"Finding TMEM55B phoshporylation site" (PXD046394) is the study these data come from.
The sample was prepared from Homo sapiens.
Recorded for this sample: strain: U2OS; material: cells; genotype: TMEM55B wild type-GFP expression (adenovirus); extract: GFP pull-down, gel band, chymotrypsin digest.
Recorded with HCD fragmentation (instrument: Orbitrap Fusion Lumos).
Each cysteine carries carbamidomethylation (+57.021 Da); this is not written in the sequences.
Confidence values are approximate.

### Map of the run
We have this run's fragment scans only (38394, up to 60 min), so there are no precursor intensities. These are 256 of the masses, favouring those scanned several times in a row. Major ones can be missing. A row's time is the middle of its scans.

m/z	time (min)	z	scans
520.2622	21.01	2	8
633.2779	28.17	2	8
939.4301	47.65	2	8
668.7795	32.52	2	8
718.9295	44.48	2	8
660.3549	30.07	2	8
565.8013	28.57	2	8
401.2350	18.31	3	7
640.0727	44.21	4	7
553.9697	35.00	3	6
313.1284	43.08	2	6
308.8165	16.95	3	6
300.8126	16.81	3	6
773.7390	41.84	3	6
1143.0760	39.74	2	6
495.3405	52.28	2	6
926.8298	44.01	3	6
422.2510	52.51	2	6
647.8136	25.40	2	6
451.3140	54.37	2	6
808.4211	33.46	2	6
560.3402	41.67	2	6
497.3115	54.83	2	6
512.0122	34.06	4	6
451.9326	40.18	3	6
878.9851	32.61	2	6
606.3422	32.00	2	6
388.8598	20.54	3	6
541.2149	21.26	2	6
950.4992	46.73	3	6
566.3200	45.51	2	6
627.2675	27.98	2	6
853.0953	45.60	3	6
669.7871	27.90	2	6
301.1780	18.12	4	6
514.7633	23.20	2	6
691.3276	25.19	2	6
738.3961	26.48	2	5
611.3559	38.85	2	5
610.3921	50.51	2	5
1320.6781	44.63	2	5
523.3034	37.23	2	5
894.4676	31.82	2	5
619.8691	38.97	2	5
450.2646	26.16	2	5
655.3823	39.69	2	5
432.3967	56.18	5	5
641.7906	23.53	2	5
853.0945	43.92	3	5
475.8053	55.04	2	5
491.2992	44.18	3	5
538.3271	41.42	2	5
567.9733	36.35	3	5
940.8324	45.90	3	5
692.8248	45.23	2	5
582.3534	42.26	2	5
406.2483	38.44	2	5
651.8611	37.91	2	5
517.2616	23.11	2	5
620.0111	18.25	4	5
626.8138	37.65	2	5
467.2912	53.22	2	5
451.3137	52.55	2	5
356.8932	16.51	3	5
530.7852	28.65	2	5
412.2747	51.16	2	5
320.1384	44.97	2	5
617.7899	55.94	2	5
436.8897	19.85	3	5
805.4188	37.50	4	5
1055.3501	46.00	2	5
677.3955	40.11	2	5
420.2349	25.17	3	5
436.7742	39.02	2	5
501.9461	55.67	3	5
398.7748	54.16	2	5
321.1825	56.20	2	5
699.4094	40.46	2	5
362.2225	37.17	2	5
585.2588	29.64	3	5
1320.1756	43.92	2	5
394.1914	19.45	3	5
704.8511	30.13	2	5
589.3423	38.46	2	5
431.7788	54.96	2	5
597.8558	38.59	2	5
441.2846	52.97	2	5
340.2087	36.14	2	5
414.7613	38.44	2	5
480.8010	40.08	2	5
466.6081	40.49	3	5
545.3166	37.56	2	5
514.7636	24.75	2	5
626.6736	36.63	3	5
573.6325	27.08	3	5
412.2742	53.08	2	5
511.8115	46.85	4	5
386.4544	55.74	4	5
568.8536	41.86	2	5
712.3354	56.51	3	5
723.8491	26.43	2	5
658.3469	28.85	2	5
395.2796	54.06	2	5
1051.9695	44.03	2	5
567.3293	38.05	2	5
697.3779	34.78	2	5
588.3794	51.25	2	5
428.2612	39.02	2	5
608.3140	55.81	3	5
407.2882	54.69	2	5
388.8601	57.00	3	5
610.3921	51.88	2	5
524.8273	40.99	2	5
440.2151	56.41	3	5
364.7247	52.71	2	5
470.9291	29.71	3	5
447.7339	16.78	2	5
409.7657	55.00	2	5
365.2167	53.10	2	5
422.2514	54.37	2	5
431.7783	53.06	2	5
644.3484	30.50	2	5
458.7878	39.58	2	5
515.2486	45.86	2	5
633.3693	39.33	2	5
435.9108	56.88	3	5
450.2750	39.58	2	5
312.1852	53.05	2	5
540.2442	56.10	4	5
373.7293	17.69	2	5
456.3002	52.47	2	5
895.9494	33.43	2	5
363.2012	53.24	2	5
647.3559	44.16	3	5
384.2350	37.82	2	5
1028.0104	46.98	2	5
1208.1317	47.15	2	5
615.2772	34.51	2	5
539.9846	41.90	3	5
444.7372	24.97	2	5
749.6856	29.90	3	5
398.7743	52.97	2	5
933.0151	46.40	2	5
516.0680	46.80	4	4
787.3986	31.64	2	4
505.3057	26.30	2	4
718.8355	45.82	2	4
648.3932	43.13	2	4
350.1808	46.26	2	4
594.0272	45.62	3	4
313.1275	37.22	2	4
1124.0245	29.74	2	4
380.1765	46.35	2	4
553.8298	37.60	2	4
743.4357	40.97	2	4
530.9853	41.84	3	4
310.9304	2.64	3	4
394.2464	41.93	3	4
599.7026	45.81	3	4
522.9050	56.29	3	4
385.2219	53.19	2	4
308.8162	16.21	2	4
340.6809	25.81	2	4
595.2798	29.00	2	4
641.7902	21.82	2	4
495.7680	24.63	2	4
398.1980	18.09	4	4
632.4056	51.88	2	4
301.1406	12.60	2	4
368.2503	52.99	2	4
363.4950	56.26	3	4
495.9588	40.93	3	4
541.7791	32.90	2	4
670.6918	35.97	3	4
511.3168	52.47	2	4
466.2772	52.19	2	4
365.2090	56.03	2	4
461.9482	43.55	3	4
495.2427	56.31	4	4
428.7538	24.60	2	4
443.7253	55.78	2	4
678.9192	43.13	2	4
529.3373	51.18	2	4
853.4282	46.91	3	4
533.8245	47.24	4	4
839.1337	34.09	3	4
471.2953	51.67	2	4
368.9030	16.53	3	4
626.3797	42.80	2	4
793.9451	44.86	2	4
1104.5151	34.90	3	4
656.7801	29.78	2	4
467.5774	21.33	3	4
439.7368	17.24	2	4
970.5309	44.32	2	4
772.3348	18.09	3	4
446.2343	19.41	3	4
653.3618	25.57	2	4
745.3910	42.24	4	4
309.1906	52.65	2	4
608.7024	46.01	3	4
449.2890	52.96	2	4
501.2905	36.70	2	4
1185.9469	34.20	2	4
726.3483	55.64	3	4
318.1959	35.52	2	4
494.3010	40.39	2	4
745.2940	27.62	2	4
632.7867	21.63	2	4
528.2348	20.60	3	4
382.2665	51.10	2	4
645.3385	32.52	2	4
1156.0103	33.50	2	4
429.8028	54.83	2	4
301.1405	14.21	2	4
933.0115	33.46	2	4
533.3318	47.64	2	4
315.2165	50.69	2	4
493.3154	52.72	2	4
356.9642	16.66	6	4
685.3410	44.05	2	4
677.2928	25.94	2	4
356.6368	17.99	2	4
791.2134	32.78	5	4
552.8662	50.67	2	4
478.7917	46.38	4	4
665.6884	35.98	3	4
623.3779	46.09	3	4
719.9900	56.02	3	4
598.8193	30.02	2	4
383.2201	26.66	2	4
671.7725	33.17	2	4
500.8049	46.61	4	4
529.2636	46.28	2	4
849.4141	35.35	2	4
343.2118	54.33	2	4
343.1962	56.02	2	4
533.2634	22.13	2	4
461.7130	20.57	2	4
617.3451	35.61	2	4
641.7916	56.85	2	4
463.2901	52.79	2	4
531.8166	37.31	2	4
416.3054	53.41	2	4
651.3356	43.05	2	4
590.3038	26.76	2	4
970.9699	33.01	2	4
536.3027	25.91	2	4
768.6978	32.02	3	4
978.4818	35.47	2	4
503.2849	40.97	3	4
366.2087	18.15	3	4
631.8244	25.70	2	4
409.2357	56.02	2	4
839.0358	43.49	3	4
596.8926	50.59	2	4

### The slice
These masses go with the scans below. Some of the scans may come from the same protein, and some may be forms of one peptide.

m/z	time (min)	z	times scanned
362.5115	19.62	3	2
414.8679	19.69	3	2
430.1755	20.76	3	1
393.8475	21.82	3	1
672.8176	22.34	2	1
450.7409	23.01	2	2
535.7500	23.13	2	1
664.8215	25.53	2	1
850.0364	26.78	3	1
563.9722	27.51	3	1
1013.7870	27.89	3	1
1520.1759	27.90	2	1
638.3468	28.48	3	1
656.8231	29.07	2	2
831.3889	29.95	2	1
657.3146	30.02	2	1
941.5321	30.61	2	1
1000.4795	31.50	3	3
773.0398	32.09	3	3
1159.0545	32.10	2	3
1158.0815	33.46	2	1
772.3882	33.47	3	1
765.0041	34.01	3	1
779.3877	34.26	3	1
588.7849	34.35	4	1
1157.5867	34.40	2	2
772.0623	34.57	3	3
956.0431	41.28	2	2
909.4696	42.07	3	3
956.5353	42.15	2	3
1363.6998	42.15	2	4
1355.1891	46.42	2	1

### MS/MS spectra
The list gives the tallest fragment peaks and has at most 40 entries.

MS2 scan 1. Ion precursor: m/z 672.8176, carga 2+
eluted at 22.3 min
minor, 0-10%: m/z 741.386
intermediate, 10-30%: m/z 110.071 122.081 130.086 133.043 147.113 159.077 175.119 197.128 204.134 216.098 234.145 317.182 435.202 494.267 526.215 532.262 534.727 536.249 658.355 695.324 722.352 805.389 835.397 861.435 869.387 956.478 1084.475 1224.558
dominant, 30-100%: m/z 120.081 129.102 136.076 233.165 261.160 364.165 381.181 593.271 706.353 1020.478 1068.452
Proposed sequence: IFSQM(+15.99)NNIM(+15.99)SK [0.99]
From: Dual E2 ubiquitin-conjugating enzyme/E3 ubiquitin-protein ligase BIRC6 (BIRC6, Q9NR09)
Peak assignments: y1 at 147.11; y2 at 234.15; y3 at 381.18; y4 at 494.27; y6 at 722.35; y7 at 869.39; y9 at 1084.48; b2 at 261.16; y1-18 at 129.10; y1-17 at 130.09; y3-64 at 317.18; y6-64 at 658.36; y7-64 at 805.39; y9-64 at 1020.48; a2 at 233.17; int. SQ at 216.10; imm. F at 120.08

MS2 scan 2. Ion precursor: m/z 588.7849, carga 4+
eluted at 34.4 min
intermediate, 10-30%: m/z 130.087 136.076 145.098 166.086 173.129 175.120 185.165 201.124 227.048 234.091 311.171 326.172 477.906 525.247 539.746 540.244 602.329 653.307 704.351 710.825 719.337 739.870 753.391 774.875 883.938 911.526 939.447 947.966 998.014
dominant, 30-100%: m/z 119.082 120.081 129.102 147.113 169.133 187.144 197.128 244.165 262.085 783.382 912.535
Proposed sequence: TCPVESLSAINQVEALNNLNK and a calcium ion in place of two protons (+37.947 Da), position not fixed by the fragments [0.40] / anything else [0.60]
From: Dual E2 ubiquitin-conjugating enzyme/E3 ubiquitin-protein ligase BIRC6 (BIRC6, Q9NR09), if the peptide is right
Peak assignments: y1 at 147.11; y5 at 602.33; y12^2 at 704.35; y13^2 at 739.87; y14^2 at 783.38; y17^2 at 947.97; b2 at 262.09; y1-18 at 129.10; y1-17 at 130.09; y14-17^2 at 774.88; y17-17^2 at 939.45; a2 at 234.09; int. PVE at 326.17

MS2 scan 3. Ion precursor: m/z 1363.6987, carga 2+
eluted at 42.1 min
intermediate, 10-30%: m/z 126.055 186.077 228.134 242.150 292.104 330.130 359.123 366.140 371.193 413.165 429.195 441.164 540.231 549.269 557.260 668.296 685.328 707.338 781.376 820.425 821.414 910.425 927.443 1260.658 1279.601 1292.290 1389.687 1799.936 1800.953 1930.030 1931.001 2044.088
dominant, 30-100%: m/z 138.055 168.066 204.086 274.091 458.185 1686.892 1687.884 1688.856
Proposed sequence: QDDVVQLELPVTEAQQLLSACLEK [0.90]
From: Dual E2 ubiquitin-conjugating enzyme/E3 ubiquitin-protein ligase BIRC6 (BIRC6, Q9NR09)
Peak assignments: y4 at 549.27; y6 at 707.34; y7 at 820.43; y11 at 1260.66; y12 at 1389.69; y15 at 1686.89; y16 at 1799.94; b3 at 359.12; b4 at 458.19; b5 at 557.26; b6 at 685.33; b8 at 927.44; b4-17 at 441.16; b5-17 at 540.23; b6-17 at 668.30; b7-17 at 781.38; b8-17 at 910.43; int. DDV at 330.13; int. QLE at 371.19; int. DDVV at 429.20; y15 13C at 1687.88; y16 13C at 1800.95

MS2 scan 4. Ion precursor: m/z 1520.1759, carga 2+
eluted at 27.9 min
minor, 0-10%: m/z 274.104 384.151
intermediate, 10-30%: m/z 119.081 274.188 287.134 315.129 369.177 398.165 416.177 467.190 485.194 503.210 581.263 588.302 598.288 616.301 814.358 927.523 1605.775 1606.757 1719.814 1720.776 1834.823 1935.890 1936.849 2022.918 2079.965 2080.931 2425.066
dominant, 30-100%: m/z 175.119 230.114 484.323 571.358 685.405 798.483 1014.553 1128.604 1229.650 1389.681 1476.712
Proposed sequence: TQGESISEQGSTDNESCTNSELNSPLVR [0.99]
From: Dual E2 ubiquitin-conjugating enzyme/E3 ubiquitin-protein ligase BIRC6 (BIRC6, Q9NR09)
Peak assignments: y1 at 175.12; y2 at 274.19; y4 at 484.32; y5 at 571.36; y6 at 685.41; y7 at 798.48; y8 at 927.52; y9 at 1014.55; y10 at 1128.60; y11 at 1229.65; y12 at 1389.68; y13 at 1476.71; y14 at 1605.78; y15 at 1719.81; y16 at 1834.82; y17 at 1935.89; y18 at 2022.92; b2 at 230.11; b3 at 287.13; b4 at 416.18; b5 at 503.21; b6 at 616.30; b4-18 at 398.17; b5-18 at 485.19; b6-18 at 598.29; b8-18 at 814.36; a6 at 588.30; int. GES at 274.10; int. QGE at 315.13

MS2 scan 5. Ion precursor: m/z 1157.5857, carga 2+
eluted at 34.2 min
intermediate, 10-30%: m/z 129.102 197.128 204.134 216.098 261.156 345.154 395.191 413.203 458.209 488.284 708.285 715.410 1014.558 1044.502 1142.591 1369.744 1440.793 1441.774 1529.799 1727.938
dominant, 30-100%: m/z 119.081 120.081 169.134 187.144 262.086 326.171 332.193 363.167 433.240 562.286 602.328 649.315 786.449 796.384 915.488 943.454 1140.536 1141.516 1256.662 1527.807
Proposed sequence: TCPVESLSAINQVEALNNLNK [0.99]
From: Dual E2 ubiquitin-conjugating enzyme/E3 ubiquitin-protein ligase BIRC6 (BIRC6, Q9NR09)
Peak assignments: y2 at 261.16; y4 at 488.28; y5 at 602.33; y6 at 715.41; y7 at 786.45; y8 at 915.49; y9 at 1014.56; y11 at 1256.66; y12 at 1369.74; y13 at 1440.79; y14 at 1527.81; y16 at 1727.94; b2 at 262.09; b4 at 458.21; y1-18 at 129.10; int. PVE at 326.17; int. PVES at 413.20

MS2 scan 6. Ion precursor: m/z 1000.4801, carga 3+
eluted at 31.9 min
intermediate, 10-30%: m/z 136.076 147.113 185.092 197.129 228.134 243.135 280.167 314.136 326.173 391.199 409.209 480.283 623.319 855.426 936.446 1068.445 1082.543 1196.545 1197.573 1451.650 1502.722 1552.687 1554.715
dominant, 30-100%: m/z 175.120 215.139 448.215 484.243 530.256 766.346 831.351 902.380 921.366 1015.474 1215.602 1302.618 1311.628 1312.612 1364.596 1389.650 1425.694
Proposed sequence: GEHTQNVPLSVTLATSPAQFPCTDGTDR [0.90]
From: Dual E2 ubiquitin-conjugating enzyme/E3 ubiquitin-protein ligase BIRC6 (BIRC6, Q9NR09)
Peak assignments: y1 at 175.12; y3 at 391.20; y4 at 448.22; y8 at 921.37; y9 at 1068.45; y12 at 1364.60; y13 at 1451.65; y14 at 1552.69; b7 at 766.35; y23-17^2 at 1215.60; b12-18^2 at 623.32

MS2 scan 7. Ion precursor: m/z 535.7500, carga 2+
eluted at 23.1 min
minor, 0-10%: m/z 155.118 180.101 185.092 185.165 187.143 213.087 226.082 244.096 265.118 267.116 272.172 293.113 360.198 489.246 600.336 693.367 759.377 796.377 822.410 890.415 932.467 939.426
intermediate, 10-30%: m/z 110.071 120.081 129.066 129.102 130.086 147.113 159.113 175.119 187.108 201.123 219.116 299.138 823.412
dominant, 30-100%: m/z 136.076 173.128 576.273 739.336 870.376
Proposed sequence: SLMYSEANR [0.99]
From: Dual E2 ubiquitin-conjugating enzyme/E3 ubiquitin-protein ligase BIRC6 (BIRC6, Q9NR09)
Peak assignments: y1 at 175.12; y3 at 360.20; y4 at 489.25; y5 at 576.27; y6 at 739.34; y7 at 870.38; b2 at 201.12; a2 at 173.13; imm. Y at 136.08

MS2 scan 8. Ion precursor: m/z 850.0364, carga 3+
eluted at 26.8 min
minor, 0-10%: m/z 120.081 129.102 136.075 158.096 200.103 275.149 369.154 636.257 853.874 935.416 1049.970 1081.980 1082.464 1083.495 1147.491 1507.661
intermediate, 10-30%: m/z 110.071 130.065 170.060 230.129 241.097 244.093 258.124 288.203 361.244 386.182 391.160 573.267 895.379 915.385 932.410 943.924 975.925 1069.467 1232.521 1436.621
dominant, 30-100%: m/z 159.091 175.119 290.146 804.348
Proposed sequence: WAQPDPM(+15.99)AQAGFYHQPASSGDDR [0.99]
From: Dual E2 ubiquitin-conjugating enzyme/E3 ubiquitin-protein ligase BIRC6 (BIRC6, Q9NR09)
Peak assignments: y1 at 175.12; y2 at 290.15; y6 at 636.26; y8 at 804.35; y9 at 932.41; y10 at 1069.47; y11 at 1232.52; y13 at 1436.62; y14 at 1507.66; y16^2 at 853.87; y18^2 at 975.93; b2 at 258.12; b3 at 386.18; y9-17 at 915.39; y18-64^2 at 943.92; b3-17 at 369.15; b8-18 at 895.38; a2 at 230.13; int. AQ at 200.10; imm. H at 110.07; imm. F at 120.08; imm. Y at 136.08; imm. W at 159.09

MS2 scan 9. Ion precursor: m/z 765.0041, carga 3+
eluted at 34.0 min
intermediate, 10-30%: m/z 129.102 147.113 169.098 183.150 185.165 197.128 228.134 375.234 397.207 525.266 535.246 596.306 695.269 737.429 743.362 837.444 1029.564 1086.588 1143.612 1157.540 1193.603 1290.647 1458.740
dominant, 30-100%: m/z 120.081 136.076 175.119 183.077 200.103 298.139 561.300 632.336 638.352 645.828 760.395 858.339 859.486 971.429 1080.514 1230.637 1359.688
Proposed sequence: EGTEEQDTFVSVIYCSGTDR [0.90]
From: Dual E2 ubiquitin-conjugating enzyme/E3 ubiquitin-protein ligase BIRC6 (BIRC6, Q9NR09)
Peak assignments: y1 at 175.12; y5 at 535.25; y6 at 695.27; y7 at 858.34; y8 at 971.43; y10 at 1157.54; imm. F at 120.08; imm. Y at 136.08

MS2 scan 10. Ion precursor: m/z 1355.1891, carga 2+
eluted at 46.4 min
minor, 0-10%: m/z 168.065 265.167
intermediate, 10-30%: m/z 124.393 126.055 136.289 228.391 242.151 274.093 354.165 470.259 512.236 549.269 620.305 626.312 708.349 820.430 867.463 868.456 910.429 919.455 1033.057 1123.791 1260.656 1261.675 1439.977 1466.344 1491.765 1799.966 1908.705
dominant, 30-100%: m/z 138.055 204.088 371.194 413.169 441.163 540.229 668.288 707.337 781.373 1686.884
Compared with scan 3, the neutral mass is about 17.02 Da lighter. Shared peaks include that scan's y4, y6, y7, y11, y15 and y16. Shifted by that mass: scan 3's b4 to 441.16, b5 to 540.23, b8 to 910.43.
Proposed sequence: (-17.03)-QDDVVQLELPVTEAQQLLSACLEK [0.90]
From: Dual E2 ubiquitin-conjugating enzyme/E3 ubiquitin-protein ligase BIRC6 (BIRC6, Q9NR09)
Peak assignments: y4 at 549.27; y5 at 620.31; y6 at 707.34; y7 at 820.43; y11 at 1260.66; y15 at 1686.88; y16 at 1799.97; b4 at 441.16; b5 at 540.23; b6 at 668.29; b7 at 781.37; b8 at 910.43; a4 at 413.17; a5 at 512.24; int. QL at 242.15; int. QLE at 371.19; int. VQLE at 470.26; int. PVTEAQ at 626.31

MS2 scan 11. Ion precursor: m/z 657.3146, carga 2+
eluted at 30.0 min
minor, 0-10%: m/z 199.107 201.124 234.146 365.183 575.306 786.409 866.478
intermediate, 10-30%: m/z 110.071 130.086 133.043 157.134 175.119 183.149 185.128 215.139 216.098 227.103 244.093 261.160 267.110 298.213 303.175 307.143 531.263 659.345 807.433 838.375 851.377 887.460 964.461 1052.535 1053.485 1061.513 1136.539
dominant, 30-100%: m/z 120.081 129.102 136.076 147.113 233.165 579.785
Proposed sequence: IFSQMN(+0.98)NIMSK [0.45] / IFSQMNN(+0.98)IMSK [0.45]
From: Dual E2 ubiquitin-conjugating enzyme/E3 ubiquitin-protein ligase BIRC6 (BIRC6, Q9NR09)
Peak assignments (top candidate): y1 at 147.11; y2 at 234.15; y3 at 365.18; y7 at 838.38; y9 at 1053.49; b2 at 261.16; y1-18 at 129.10; y1-17 at 130.09; a2 at 233.17; imm. F at 120.08

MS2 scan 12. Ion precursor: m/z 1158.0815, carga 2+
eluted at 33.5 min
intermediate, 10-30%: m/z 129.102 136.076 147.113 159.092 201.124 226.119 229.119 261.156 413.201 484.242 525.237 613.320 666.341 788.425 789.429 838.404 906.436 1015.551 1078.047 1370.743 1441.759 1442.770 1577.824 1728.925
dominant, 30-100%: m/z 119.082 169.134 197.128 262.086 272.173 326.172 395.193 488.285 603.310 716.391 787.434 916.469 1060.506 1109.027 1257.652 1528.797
Relative to scan 5, the neutral mass is about 0.99 Da heavier. Shared peaks include scan 5's b2, y2 and y4. Moved by the same mass: that scan's y5 to 603.31, y6 to 716.39, y7 to 787.43, y8 to 916.47, y9 to 1015.55.
Proposed sequence: TCPVESLSAINQVEALN(+0.98)NLNK [0.98]
From: Dual E2 ubiquitin-conjugating enzyme/E3 ubiquitin-protein ligase BIRC6 (BIRC6, Q9NR09)
Peak assignments: y1 at 147.11; y2 at 261.16; y4 at 488.29; y5 at 603.31; y6 at 716.39; y7 at 787.43; y8 at 916.47; y9 at 1015.55; y11 at 1257.65; y12 at 1370.74; y13 at 1441.76; y14 at 1528.80; y16 at 1728.93; b2 at 262.09; y1-18 at 129.10; int. PV-28 at 169.13; int. PV at 197.13; int. SL at 201.12; int. VE at 229.12; int. PVE at 326.17; int. PVES at 413.20; int. PVESLS at 613.32; y13 13C at 1442.77

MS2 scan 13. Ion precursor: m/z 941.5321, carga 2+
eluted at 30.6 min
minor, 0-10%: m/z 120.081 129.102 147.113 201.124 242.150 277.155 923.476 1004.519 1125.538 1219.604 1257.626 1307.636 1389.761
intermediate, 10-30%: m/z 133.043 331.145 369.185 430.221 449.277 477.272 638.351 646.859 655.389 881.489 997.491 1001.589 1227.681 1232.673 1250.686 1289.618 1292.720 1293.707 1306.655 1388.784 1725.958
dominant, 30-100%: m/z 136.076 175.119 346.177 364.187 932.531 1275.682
Proposed sequence: LSYLLPSARPELGVGPGR [0.90]
From: Dual E2 ubiquitin-conjugating enzyme/E3 ubiquitin-protein ligase BIRC6 (BIRC6, Q9NR09)
Peak assignments: y1 at 175.12; y7 at 655.39; y9 at 881.49; y13 at 1292.72; y13^2 at 646.86; b2 at 201.12; b3 at 364.19; b4 at 477.27; b9 at 1001.59; b11 at 1227.68; y4-17 at 369.19; y13-17 at 1275.68; y14-17 at 1388.78; b3-18 at 346.18; a4 at 449.28; prec-18^2 at 932.53; int. YL at 277.16; imm. Y at 136.08

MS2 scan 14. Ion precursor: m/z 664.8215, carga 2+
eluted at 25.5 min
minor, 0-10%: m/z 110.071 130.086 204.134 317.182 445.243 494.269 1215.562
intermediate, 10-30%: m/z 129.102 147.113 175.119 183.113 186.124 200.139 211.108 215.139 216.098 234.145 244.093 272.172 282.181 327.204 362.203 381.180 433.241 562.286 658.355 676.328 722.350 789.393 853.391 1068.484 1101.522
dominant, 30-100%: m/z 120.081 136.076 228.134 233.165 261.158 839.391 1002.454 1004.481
Compared with scan 1, the neutral mass is about 15.99 Da lighter. Recurring here: that scan's b2, y1, y2, y3, y4 and y6. Shifted by that mass: that scan's y7 to 853.39, y9 to 1068.48.
Proposed sequence: IFSQMNNIM(+15.99)SK [0.99]
From: Dual E2 ubiquitin-conjugating enzyme/E3 ubiquitin-protein ligase BIRC6 (BIRC6, Q9NR09)
Peak assignments: y1 at 147.11; y2 at 234.15; y3 at 381.18; y4 at 494.27; y6 at 722.35; y7 at 853.39; y9 at 1068.48; b2 at 261.16; y1-18 at 129.10; y1-17 at 130.09; y3-64 at 317.18; y6-64 at 658.36; y7-64 at 789.39; y9-64 at 1004.48; a2 at 233.17; imm. F at 120.08
Apparently also in the isolation window: INVYYNEATGGK/2 at m/z 664.83, with y2 at 204.13; b2 at 228.13; b3 at 327.20; y4 at 362.20; y5 at 433.24; y6 at 562.29; y7 at 676.33; y8 at 839.39; y9 at 1002.45; y10 at 1101.52; y11 at 1215.56

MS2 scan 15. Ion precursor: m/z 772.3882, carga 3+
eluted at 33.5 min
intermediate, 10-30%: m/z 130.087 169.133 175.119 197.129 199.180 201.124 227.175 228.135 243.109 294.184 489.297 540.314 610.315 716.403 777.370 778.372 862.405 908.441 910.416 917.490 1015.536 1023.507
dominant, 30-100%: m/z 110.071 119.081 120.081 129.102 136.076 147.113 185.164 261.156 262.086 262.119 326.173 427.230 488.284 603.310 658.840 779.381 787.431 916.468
The same neutral mass as scan 12, at another charge and at about the same time. Shared peaks include scan 12's b2, y1, y2, y4, y5, y7, y8 and y9.
Proposed sequence: TCPVESLSAINQVEALN(+0.98)NLNK [0.85] / anything else [0.15]
From: Dual E2 ubiquitin-conjugating enzyme/E3 ubiquitin-protein ligase BIRC6 (BIRC6, Q9NR09)
Peak assignments: y1 at 147.11; y2 at 261.16; y4 at 488.28; y5 at 603.31; y7 at 787.43; y8 at 916.47; y9 at 1015.54; b2 at 262.09; y1-18 at 129.10; y1-17 at 130.09; int. PVE at 326.17; int. AINQ at 427.23

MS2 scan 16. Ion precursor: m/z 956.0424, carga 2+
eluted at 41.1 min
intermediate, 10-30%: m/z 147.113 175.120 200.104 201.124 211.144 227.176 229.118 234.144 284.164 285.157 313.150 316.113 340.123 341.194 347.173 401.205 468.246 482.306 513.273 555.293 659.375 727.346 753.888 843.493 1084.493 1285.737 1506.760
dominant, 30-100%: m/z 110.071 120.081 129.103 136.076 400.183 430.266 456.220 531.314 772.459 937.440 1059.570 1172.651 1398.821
Proposed sequence: DLNGILLLDTALQTPVSK [0.99]
From: Dual E2 ubiquitin-conjugating enzyme/E3 ubiquitin-protein ligase BIRC6 (BIRC6, Q9NR09)
Peak assignments: y1 at 147.11; y2 at 234.14; y4 at 430.27; y5 at 531.31; y6 at 659.38; y7 at 772.46; y8 at 843.49; y10 at 1059.57; y11 at 1172.65; y12 at 1285.74; y13 at 1398.82; b2 at 229.12; b4 at 400.18; b5 at 513.27; y1-18 at 129.10; a2 at 201.12; int. IL at 227.18; int. LNG at 285.16; int. LDTA at 401.21

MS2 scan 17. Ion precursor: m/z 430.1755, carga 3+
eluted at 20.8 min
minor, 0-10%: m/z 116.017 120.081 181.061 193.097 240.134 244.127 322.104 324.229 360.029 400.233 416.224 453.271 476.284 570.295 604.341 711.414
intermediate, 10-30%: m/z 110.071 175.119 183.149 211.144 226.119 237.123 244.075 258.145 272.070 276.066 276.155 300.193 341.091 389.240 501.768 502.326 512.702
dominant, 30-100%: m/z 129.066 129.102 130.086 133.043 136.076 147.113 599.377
Proposed sequence: TYGEPESAGPSR with a calcium ion in place of two protons (+37.947 Da); the site is not settled [0.35] / anything else [0.65]
From: Emerin (EMD, P50402), if the peptide is right
Peak assignments: y1 at 175.12; y4 at 416.22; y10^2 at 512.70; a2 at 237.12; imm. Y at 136.08

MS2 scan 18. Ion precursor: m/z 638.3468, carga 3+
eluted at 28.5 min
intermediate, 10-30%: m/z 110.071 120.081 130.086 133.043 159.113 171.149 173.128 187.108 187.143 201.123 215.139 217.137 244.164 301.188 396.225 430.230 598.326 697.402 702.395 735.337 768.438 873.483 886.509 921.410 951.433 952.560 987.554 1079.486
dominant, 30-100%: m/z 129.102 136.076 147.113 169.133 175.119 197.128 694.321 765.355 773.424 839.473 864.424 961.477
Proposed sequence: KINQNVAALPVASSVMDR [0.99]
From: Dual E2 ubiquitin-conjugating enzyme/E3 ubiquitin-protein ligase BIRC6 (BIRC6, Q9NR09)
Peak assignments: y1 at 175.12; y6 at 694.32; y7 at 765.36; y8 at 864.42; y9 at 961.48; b5 at 598.33; b6 at 697.40; b7 at 768.44; b8 at 839.47; b9 at 952.56

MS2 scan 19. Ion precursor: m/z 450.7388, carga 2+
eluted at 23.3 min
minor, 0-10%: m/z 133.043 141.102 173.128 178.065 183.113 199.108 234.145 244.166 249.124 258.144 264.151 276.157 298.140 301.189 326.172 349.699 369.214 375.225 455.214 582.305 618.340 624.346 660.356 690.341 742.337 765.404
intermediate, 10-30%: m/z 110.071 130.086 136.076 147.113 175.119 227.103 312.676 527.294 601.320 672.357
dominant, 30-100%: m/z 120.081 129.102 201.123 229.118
Proposed sequence: DLAPEVEK [0.99]
From: AP-1 complex subunit gamma-like 2 (AP1G2, O75843)
Peak assignments: y1 at 147.11; y2 at 276.16; y3 at 375.23; y5 at 601.32; y6 at 672.36; b2 at 229.12; y1-18 at 129.10; y1-17 at 130.09; y2-18 at 258.14; a2 at 201.12; int. APE at 298.14; int. PEV at 326.17; int. PEVE at 455.21

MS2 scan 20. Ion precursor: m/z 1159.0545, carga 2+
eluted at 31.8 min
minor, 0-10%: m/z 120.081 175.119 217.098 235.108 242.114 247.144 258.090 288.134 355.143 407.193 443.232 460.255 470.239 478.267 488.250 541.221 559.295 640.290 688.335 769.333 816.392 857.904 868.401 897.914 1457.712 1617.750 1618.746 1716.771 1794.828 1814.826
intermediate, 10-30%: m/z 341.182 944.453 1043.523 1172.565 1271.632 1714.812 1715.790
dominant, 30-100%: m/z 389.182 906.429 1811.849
Proposed sequence: FSATVPPCWVEVQQEQQQR [0.99]
From: Dual E2 ubiquitin-conjugating enzyme/E3 ubiquitin-protein ligase BIRC6 (BIRC6, Q9NR09)
Peak assignments: y1 at 175.12; y4 at 559.30; y5 at 688.34; y6 at 816.39; y7 at 944.45; y8 at 1043.52; y9 at 1172.57; y10 at 1271.63; y11 at 1457.71; y12 at 1617.75; y13^2 at 857.90; y14 at 1811.85; y14^2 at 906.43; b2 at 235.11; b4 at 407.19; y14-17 at 1794.83; y14-17^2 at 897.91; b2-18 at 217.10; b3-18 at 288.13; b4-18 at 389.18; b5-18 at 488.25; int. PC at 258.09; int. PPC at 355.14; int. PPCW at 541.22; int. PPCWV at 640.29; int. PPCWVE at 769.33; imm. F at 120.08; y12 13C at 1618.75

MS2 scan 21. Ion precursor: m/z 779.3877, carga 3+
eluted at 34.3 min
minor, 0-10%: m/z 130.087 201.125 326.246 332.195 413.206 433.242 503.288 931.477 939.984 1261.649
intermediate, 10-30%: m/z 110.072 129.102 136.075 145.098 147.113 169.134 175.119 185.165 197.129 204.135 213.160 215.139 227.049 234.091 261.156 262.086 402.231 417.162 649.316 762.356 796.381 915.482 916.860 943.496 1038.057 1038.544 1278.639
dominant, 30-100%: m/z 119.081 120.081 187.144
Proposed sequence: TCPVESLSAINQVEALNNLNK + a sodium ion in place of a proton (+21.982 Da) (site open) [0.40] / anything else [0.60]
From: Dual E2 ubiquitin-conjugating enzyme/E3 ubiquitin-protein ligase BIRC6 (BIRC6, Q9NR09), if the peptide is right
Peak assignments: y1 at 147.11; y2 at 261.16; y11 at 1278.64; y17^2 at 939.98; b2 at 262.09; y1-18 at 129.10; y1-17 at 130.09; y17-17^2 at 931.48; a2 at 234.09

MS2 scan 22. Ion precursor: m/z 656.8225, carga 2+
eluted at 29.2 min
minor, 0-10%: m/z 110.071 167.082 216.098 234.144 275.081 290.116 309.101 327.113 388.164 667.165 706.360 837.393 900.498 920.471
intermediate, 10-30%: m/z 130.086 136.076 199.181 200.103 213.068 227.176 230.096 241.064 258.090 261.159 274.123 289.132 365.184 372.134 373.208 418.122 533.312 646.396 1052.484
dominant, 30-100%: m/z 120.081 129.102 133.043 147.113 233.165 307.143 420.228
Compared with scan 14, this peptide measures about 16.00 Da lighter. Shared peaks include that scan's b2, y1 and y2. Moved by the same mass: scan 14's y3 to 365.18, y6 to 706.36, y7 to 837.39, y9 to 1052.48.
Proposed sequence: IFSQMNNIMSK [0.99]
From: Dual E2 ubiquitin-conjugating enzyme/E3 ubiquitin-protein ligase BIRC6 (BIRC6, Q9NR09)
Peak assignments: y1 at 147.11; y2 at 234.14; y3 at 365.18; y6 at 706.36; y7 at 837.39; y9 at 1052.48; b2 at 261.16; y1-18 at 129.10; y1-17 at 130.09; a2 at 233.17; imm. F at 120.08

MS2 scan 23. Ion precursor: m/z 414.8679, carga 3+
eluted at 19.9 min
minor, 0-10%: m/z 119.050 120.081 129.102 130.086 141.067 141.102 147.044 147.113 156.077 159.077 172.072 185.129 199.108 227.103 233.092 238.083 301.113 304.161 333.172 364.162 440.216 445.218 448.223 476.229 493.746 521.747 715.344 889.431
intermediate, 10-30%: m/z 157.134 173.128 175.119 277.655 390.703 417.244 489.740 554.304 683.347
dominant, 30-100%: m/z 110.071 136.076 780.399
Proposed sequence: SLM(+15.99)YSEANRR [0.90]
From: Dual E2 ubiquitin-conjugating enzyme/E3 ubiquitin-protein ligase BIRC6 (BIRC6, Q9NR09)
Peak assignments: y1 at 175.12; y7^2 at 448.22; y8^2 at 521.75; y6-17 at 715.34; y8-64^2 at 489.74; a2 at 173.13; imm. Y at 136.08
Apparently also in the isolation window: YNGEPEHIER/3 at m/z 415.19, with y2 at 304.16; y3 at 417.24; y4 at 554.30; y5 at 683.35; y6 at 780.40

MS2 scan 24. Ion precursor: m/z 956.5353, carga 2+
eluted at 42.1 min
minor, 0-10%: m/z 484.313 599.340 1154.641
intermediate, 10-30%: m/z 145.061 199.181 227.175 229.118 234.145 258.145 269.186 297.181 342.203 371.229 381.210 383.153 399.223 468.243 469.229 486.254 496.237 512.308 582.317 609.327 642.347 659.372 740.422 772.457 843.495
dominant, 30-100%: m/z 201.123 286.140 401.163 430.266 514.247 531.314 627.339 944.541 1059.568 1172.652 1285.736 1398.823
Against scan 16, the neutral mass is about 0.99 Da heavier. Recurring here: that scan's y5, y6, y7, y8, y10, y11, y12 and y13. Moved by the same mass: that scan's b4 to 401.16, b5 to 514.25.
Proposed sequence: DLN(+0.98)GILLLDTALQTPVSK [0.98]
From: Dual E2 ubiquitin-conjugating enzyme/E3 ubiquitin-protein ligase BIRC6 (BIRC6, Q9NR09)
Peak assignments: y2 at 234.15; y4 at 430.27; y5 at 531.31; y6 at 659.37; y7 at 772.46; y8 at 843.50; y9 at 944.54; y10 at 1059.57; y11 at 1172.65; y12 at 1285.74; y13 at 1398.82; b2 at 229.12; b4 at 401.16; b5 at 514.25; b6 at 627.34; b7 at 740.42; y6-17 at 642.35; y11-18 at 1154.64; b4-18 at 383.15; b5-18 at 496.24; b6-18 at 609.33; a2 at 201.12; a5 at 486.25; a6 at 599.34; int. IL-28 at 199.18; int. IL at 227.18; int. LN(+0.98)G at 286.14; int. LLD at 342.20; int. LN(+0.98)GI at 399.22

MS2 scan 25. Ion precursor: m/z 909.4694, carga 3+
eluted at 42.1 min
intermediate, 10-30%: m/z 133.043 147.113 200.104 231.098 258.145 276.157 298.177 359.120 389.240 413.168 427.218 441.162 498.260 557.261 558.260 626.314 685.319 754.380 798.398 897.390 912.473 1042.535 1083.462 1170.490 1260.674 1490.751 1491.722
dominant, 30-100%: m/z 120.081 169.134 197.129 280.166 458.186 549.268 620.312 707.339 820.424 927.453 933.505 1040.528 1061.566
The same neutral mass as scan 3, in a different charge state and at about the same time. The peaks in common include scan 3's b4, b5, b6, b8, y4, y6, y7 and y11.
Proposed sequence: QDDVVQLELPVTEAQQLLSACLEK [0.99]
From: Dual E2 ubiquitin-conjugating enzyme/E3 ubiquitin-protein ligase BIRC6 (BIRC6, Q9NR09)
Peak assignments: y1 at 147.11; y2 at 276.16; y3 at 389.24; y4 at 549.27; y5 at 620.31; y6 at 707.34; y7 at 820.42; y8 at 933.51; y9 at 1061.57; y11 at 1260.67; y13 at 1490.75; b3 at 359.12; b4 at 458.19; b5 at 557.26; b6 at 685.32; b7 at 798.40; b8 at 927.45; b9 at 1040.53; y2-18 at 258.15; b4-17 at 441.16; int. PV-28 at 169.13; int. PV at 197.13; int. AQ at 200.10; int. TE at 231.10; int. PVT-18 at 280.17; int. PVT at 298.18; int. PVTE at 427.22; int. PVTEA at 498.26; int. PVTEAQ at 626.31; imm. C(cam) at 133.04

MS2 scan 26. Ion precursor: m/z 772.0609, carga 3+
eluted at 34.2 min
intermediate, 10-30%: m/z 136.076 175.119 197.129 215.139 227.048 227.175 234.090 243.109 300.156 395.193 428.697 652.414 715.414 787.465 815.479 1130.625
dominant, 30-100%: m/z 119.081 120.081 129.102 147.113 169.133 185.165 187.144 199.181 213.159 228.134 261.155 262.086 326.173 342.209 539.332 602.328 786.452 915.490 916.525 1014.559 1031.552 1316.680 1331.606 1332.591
Same neutral mass as scan 5, in a different charge state and at about the same time. Shared peaks include scan 5's b2, y2, y5, y6, y7, y8 and y9.
Proposed sequence: TCPVESLSAINQVEALNNLNK [0.90]
From: Dual E2 ubiquitin-conjugating enzyme/E3 ubiquitin-protein ligase BIRC6 (BIRC6, Q9NR09)
Peak assignments: y1 at 147.11; y2 at 261.16; y5 at 602.33; y6 at 715.41; y7 at 786.45; y8 at 915.49; y9 at 1014.56; b2 at 262.09; y1-18 at 129.10; a2 at 234.09; int. VEA at 300.16; int. PVE at 326.17
Apparently also in the isolation window: LLDAVDTYIPVPAR/2 at m/z 771.93, with y1 at 175.12; b2 at 227.18; y5 at 539.33; y6 at 652.41; y7 at 815.48; y8 at 916.53; y9 at 1031.55; y10 at 1130.63; y12 at 1316.68

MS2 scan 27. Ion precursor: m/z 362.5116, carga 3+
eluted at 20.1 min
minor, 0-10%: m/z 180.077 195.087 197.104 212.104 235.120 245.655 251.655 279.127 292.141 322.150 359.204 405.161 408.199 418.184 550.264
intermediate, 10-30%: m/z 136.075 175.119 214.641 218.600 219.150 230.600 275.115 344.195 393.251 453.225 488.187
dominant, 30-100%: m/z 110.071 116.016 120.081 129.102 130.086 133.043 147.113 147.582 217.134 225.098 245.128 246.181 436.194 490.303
Proposed sequence: HSPNCPFVK [0.99]
From: Dual E2 ubiquitin-conjugating enzyme/E3 ubiquitin-protein ligase BIRC6 (BIRC6, Q9NR09)
Peak assignments: y1 at 147.11; y2 at 246.18; y3 at 393.25; y4 at 490.30; y4^2 at 245.66; b2 at 225.10; b3 at 322.15; b4 at 436.19; b4^2 at 218.60; y1-18 at 129.10; y1-17 at 130.09; b4-18 at 418.18; a2 at 197.10; a4 at 408.20; int. PN at 212.10; int. PF-28 at 217.13; int. PF at 245.13; int. PFV at 344.20; int. CPF at 405.16; imm. H at 110.07; imm. F at 120.08; imm. C(cam) at 133.04

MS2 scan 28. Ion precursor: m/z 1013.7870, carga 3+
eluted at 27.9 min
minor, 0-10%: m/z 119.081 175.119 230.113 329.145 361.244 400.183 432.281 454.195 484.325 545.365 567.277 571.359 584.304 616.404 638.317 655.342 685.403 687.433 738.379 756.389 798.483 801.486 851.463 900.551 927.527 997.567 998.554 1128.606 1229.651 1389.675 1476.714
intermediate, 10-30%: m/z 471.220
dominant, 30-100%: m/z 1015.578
The same neutral mass as scan 4, in a different charge state and at about the same time. The peaks in common include that scan's y5, y6, y7, y8, y10, y11, y12 and y13.
Proposed sequence: TQGESISEQGSTDNESCTNSELNSPLVR [0.90]
From: Dual E2 ubiquitin-conjugating enzyme/E3 ubiquitin-protein ligase BIRC6 (BIRC6, Q9NR09)
Peak assignments: y1 at 175.12; y4 at 484.33; y5 at 571.36; y6 at 685.40; y7 at 798.48; y8 at 927.53; y10 at 1128.61; y11 at 1229.65; y12 at 1389.68; y13 at 1476.71; b2 at 230.11

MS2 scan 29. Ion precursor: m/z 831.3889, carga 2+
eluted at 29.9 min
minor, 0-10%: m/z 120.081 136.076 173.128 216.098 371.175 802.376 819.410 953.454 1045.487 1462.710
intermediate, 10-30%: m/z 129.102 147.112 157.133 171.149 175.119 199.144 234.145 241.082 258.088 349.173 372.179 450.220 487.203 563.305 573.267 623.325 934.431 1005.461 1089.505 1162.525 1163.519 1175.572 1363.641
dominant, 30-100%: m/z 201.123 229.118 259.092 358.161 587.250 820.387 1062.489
Proposed sequence: DLEELGANPCLTN(+0.98)SK [0.99]
From: Dual E2 ubiquitin-conjugating enzyme/E3 ubiquitin-protein ligase BIRC6 (BIRC6, Q9NR09)
Peak assignments: y1 at 147.11; y2 at 234.15; y3 at 349.17; y4 at 450.22; y5 at 563.31; y7 at 820.39; y8 at 934.43; y9 at 1005.46; y10 at 1062.49; y11 at 1175.57; b2 at 229.12; b3 at 358.16; b4 at 487.20; y1-18 at 129.10; y7-18 at 802.38; a2 at 201.12; int. EE-18 at 241.08; int. EE at 259.09; int. PCL at 371.18; int. LEE at 372.18; int. PCLTN(+0.98) at 587.25

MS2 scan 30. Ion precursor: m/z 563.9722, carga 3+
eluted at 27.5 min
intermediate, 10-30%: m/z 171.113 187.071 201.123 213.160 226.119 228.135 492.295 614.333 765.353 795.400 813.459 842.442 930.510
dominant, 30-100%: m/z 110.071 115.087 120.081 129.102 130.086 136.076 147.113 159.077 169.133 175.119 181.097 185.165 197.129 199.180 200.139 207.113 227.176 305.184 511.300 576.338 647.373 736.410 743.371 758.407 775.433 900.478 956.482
Proposed sequence: VIDGTSGATLQASALSAK [0.90]
From: Dual E2 ubiquitin-conjugating enzyme/E3 ubiquitin-protein ligase BIRC6 (BIRC6, Q9NR09)
Peak assignments: y1 at 147.11; y3 at 305.18; y6 at 576.34; y7 at 647.37; y8 at 775.43; b2 at 213.16; y1-18 at 129.10; y1-17 at 130.09; y2-18 at 200.14; y2-17 at 201.12; y8-17 at 758.41; a2 at 185.17

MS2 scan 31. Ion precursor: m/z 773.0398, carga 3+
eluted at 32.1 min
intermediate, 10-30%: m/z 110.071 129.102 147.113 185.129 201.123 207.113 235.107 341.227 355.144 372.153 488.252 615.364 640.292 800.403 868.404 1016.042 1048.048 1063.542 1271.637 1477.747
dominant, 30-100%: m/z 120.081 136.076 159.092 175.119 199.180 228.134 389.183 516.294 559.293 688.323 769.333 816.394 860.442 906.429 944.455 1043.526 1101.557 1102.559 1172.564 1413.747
The same neutral mass as scan 20, at another charge and at about the same time. The peaks in common include scan 20's y1, y4, y6, y7, y8, y9, y10 and y14^2.
Proposed sequence: FSATVPPCWVEVQQEQQQR [0.99]
From: Dual E2 ubiquitin-conjugating enzyme/E3 ubiquitin-protein ligase BIRC6 (BIRC6, Q9NR09)
Peak assignments: y1 at 175.12; y4 at 559.29; y6 at 816.39; y7 at 944.46; y8 at 1043.53; y9 at 1172.56; y10 at 1271.64; y14^2 at 906.43; b2 at 235.11; b4-18 at 389.18; b5-18 at 488.25; a2 at 207.11; int. TV at 201.12; int. VQ at 228.13; int. PPC at 355.14; int. PPCWV at 640.29; int. PPCWVE at 769.33; imm. F at 120.08; imm. W at 159.09

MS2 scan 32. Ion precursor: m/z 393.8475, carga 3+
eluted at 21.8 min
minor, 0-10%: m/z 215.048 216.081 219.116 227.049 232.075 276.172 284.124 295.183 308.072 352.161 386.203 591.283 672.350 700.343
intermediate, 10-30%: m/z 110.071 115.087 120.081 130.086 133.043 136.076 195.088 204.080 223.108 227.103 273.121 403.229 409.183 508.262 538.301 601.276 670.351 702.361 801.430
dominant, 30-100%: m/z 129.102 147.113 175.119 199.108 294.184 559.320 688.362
Proposed sequence: ACM(+15.99)VGHVDFK [0.99]
From: Dual E2 ubiquitin-conjugating enzyme/E3 ubiquitin-protein ligase BIRC6 (BIRC6, Q9NR09)
Peak assignments: y1 at 147.11; y2 at 294.18; y6 at 702.36; y7 at 801.43; b2 at 232.08; y1-18 at 129.10; y1-17 at 130.09; y2-18 at 276.17; a2 at 204.08; int. HVD at 352.16; int. GHVD at 409.18; imm. H at 110.07; imm. F at 120.08; imm. C(cam) at 133.04

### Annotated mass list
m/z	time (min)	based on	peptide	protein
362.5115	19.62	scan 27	HSPNCPFVK	BIRC6
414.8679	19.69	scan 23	SLM(+15.99)YSEANRR	BIRC6
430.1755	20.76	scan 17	TYGEPESAGPSR, carrying a calcium ion in place of two protons (+37.947 Da) at an undetermined site (only a guess)	EMD, if the peptide is right
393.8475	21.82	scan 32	ACM(+15.99)VGHVDFK	BIRC6
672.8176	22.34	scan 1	IFSQM(+15.99)NNIM(+15.99)SK	BIRC6
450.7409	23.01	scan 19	DLAPEVEK	AP1G2
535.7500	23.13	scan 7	SLMYSEANR	BIRC6
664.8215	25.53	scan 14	IFSQMNNIM(+15.99)SK	BIRC6
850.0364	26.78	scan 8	WAQPDPM(+15.99)AQAGFYHQPASSGDDR	BIRC6
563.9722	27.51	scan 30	VIDGTSGATLQASALSAK	BIRC6
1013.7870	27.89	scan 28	TQGESISEQGSTDNESCTNSELNSPLVR	BIRC6
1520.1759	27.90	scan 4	TQGESISEQGSTDNESCTNSELNSPLVR	BIRC6
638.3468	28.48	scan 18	KINQNVAALPVASSVMDR	BIRC6
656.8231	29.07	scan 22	IFSQMNNIMSK	BIRC6
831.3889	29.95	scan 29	DLEELGANPCLTN(+0.98)SK	BIRC6
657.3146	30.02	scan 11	IFSQMN(+0.98)NIMSK (site uncertain)	BIRC6
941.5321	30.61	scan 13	LSYLLPSARPELGVGPGR	BIRC6
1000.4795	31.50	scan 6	GEHTQNVPLSVTLATSPAQFPCTDGTDR	BIRC6
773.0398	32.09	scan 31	FSATVPPCWVEVQQEQQQR	BIRC6
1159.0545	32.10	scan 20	FSATVPPCWVEVQQEQQQR	BIRC6
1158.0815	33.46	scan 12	TCPVESLSAINQVEALN(+0.98)NLNK	BIRC6
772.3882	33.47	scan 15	TCPVESLSAINQVEALN(+0.98)NLNK	BIRC6
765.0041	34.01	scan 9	EGTEEQDTFVSVIYCSGTDR	BIRC6
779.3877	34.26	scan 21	TCPVESLSAINQVEALNNLNK with a sodium ion in place of a proton (+21.982 Da); the site is not settled (only a guess)	BIRC6, if the peptide is right
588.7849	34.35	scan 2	TCPVESLSAINQVEALNNLNK + a calcium ion in place of two protons (+37.947 Da) (site open) (only a guess)	BIRC6, if the peptide is right
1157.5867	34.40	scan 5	TCPVESLSAINQVEALNNLNK	BIRC6
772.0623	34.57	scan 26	TCPVESLSAINQVEALNNLNK	BIRC6
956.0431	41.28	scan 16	DLNGILLLDTALQTPVSK	BIRC6
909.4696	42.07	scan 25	QDDVVQLELPVTEAQQLLSACLEK	BIRC6
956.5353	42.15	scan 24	DLN(+0.98)GILLLDTALQTPVSK	BIRC6
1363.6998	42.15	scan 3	QDDVVQLELPVTEAQQLLSACLEK	BIRC6
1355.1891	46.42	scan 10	(-17.03)-QDDVVQLELPVTEAQQLLSACLEK	BIRC6

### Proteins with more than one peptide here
- Scans 1, 3, 4, 5, 6, 7, 8, 9, 10, 11, 12, 13, 14, 15, 16, 18, 20, 22, 23, 24, 25, 26, 27, 28, 29, 30, 31 and 32: 17 peptides of Dual E2 ubiquitin-conjugating enzyme/E3 ubiquitin-protein ligase BIRC6 (BIRC6, Q9NR09). These scans cover residues 93-110, 139-180, 241-276, 281-290, 303-325, 351-387, 534-548, 597-624, 645-655, 751-771, 932-951, 1038-1056 and 1098-1107 of its 4857 residues. Scans 2 and 21 may belong here too.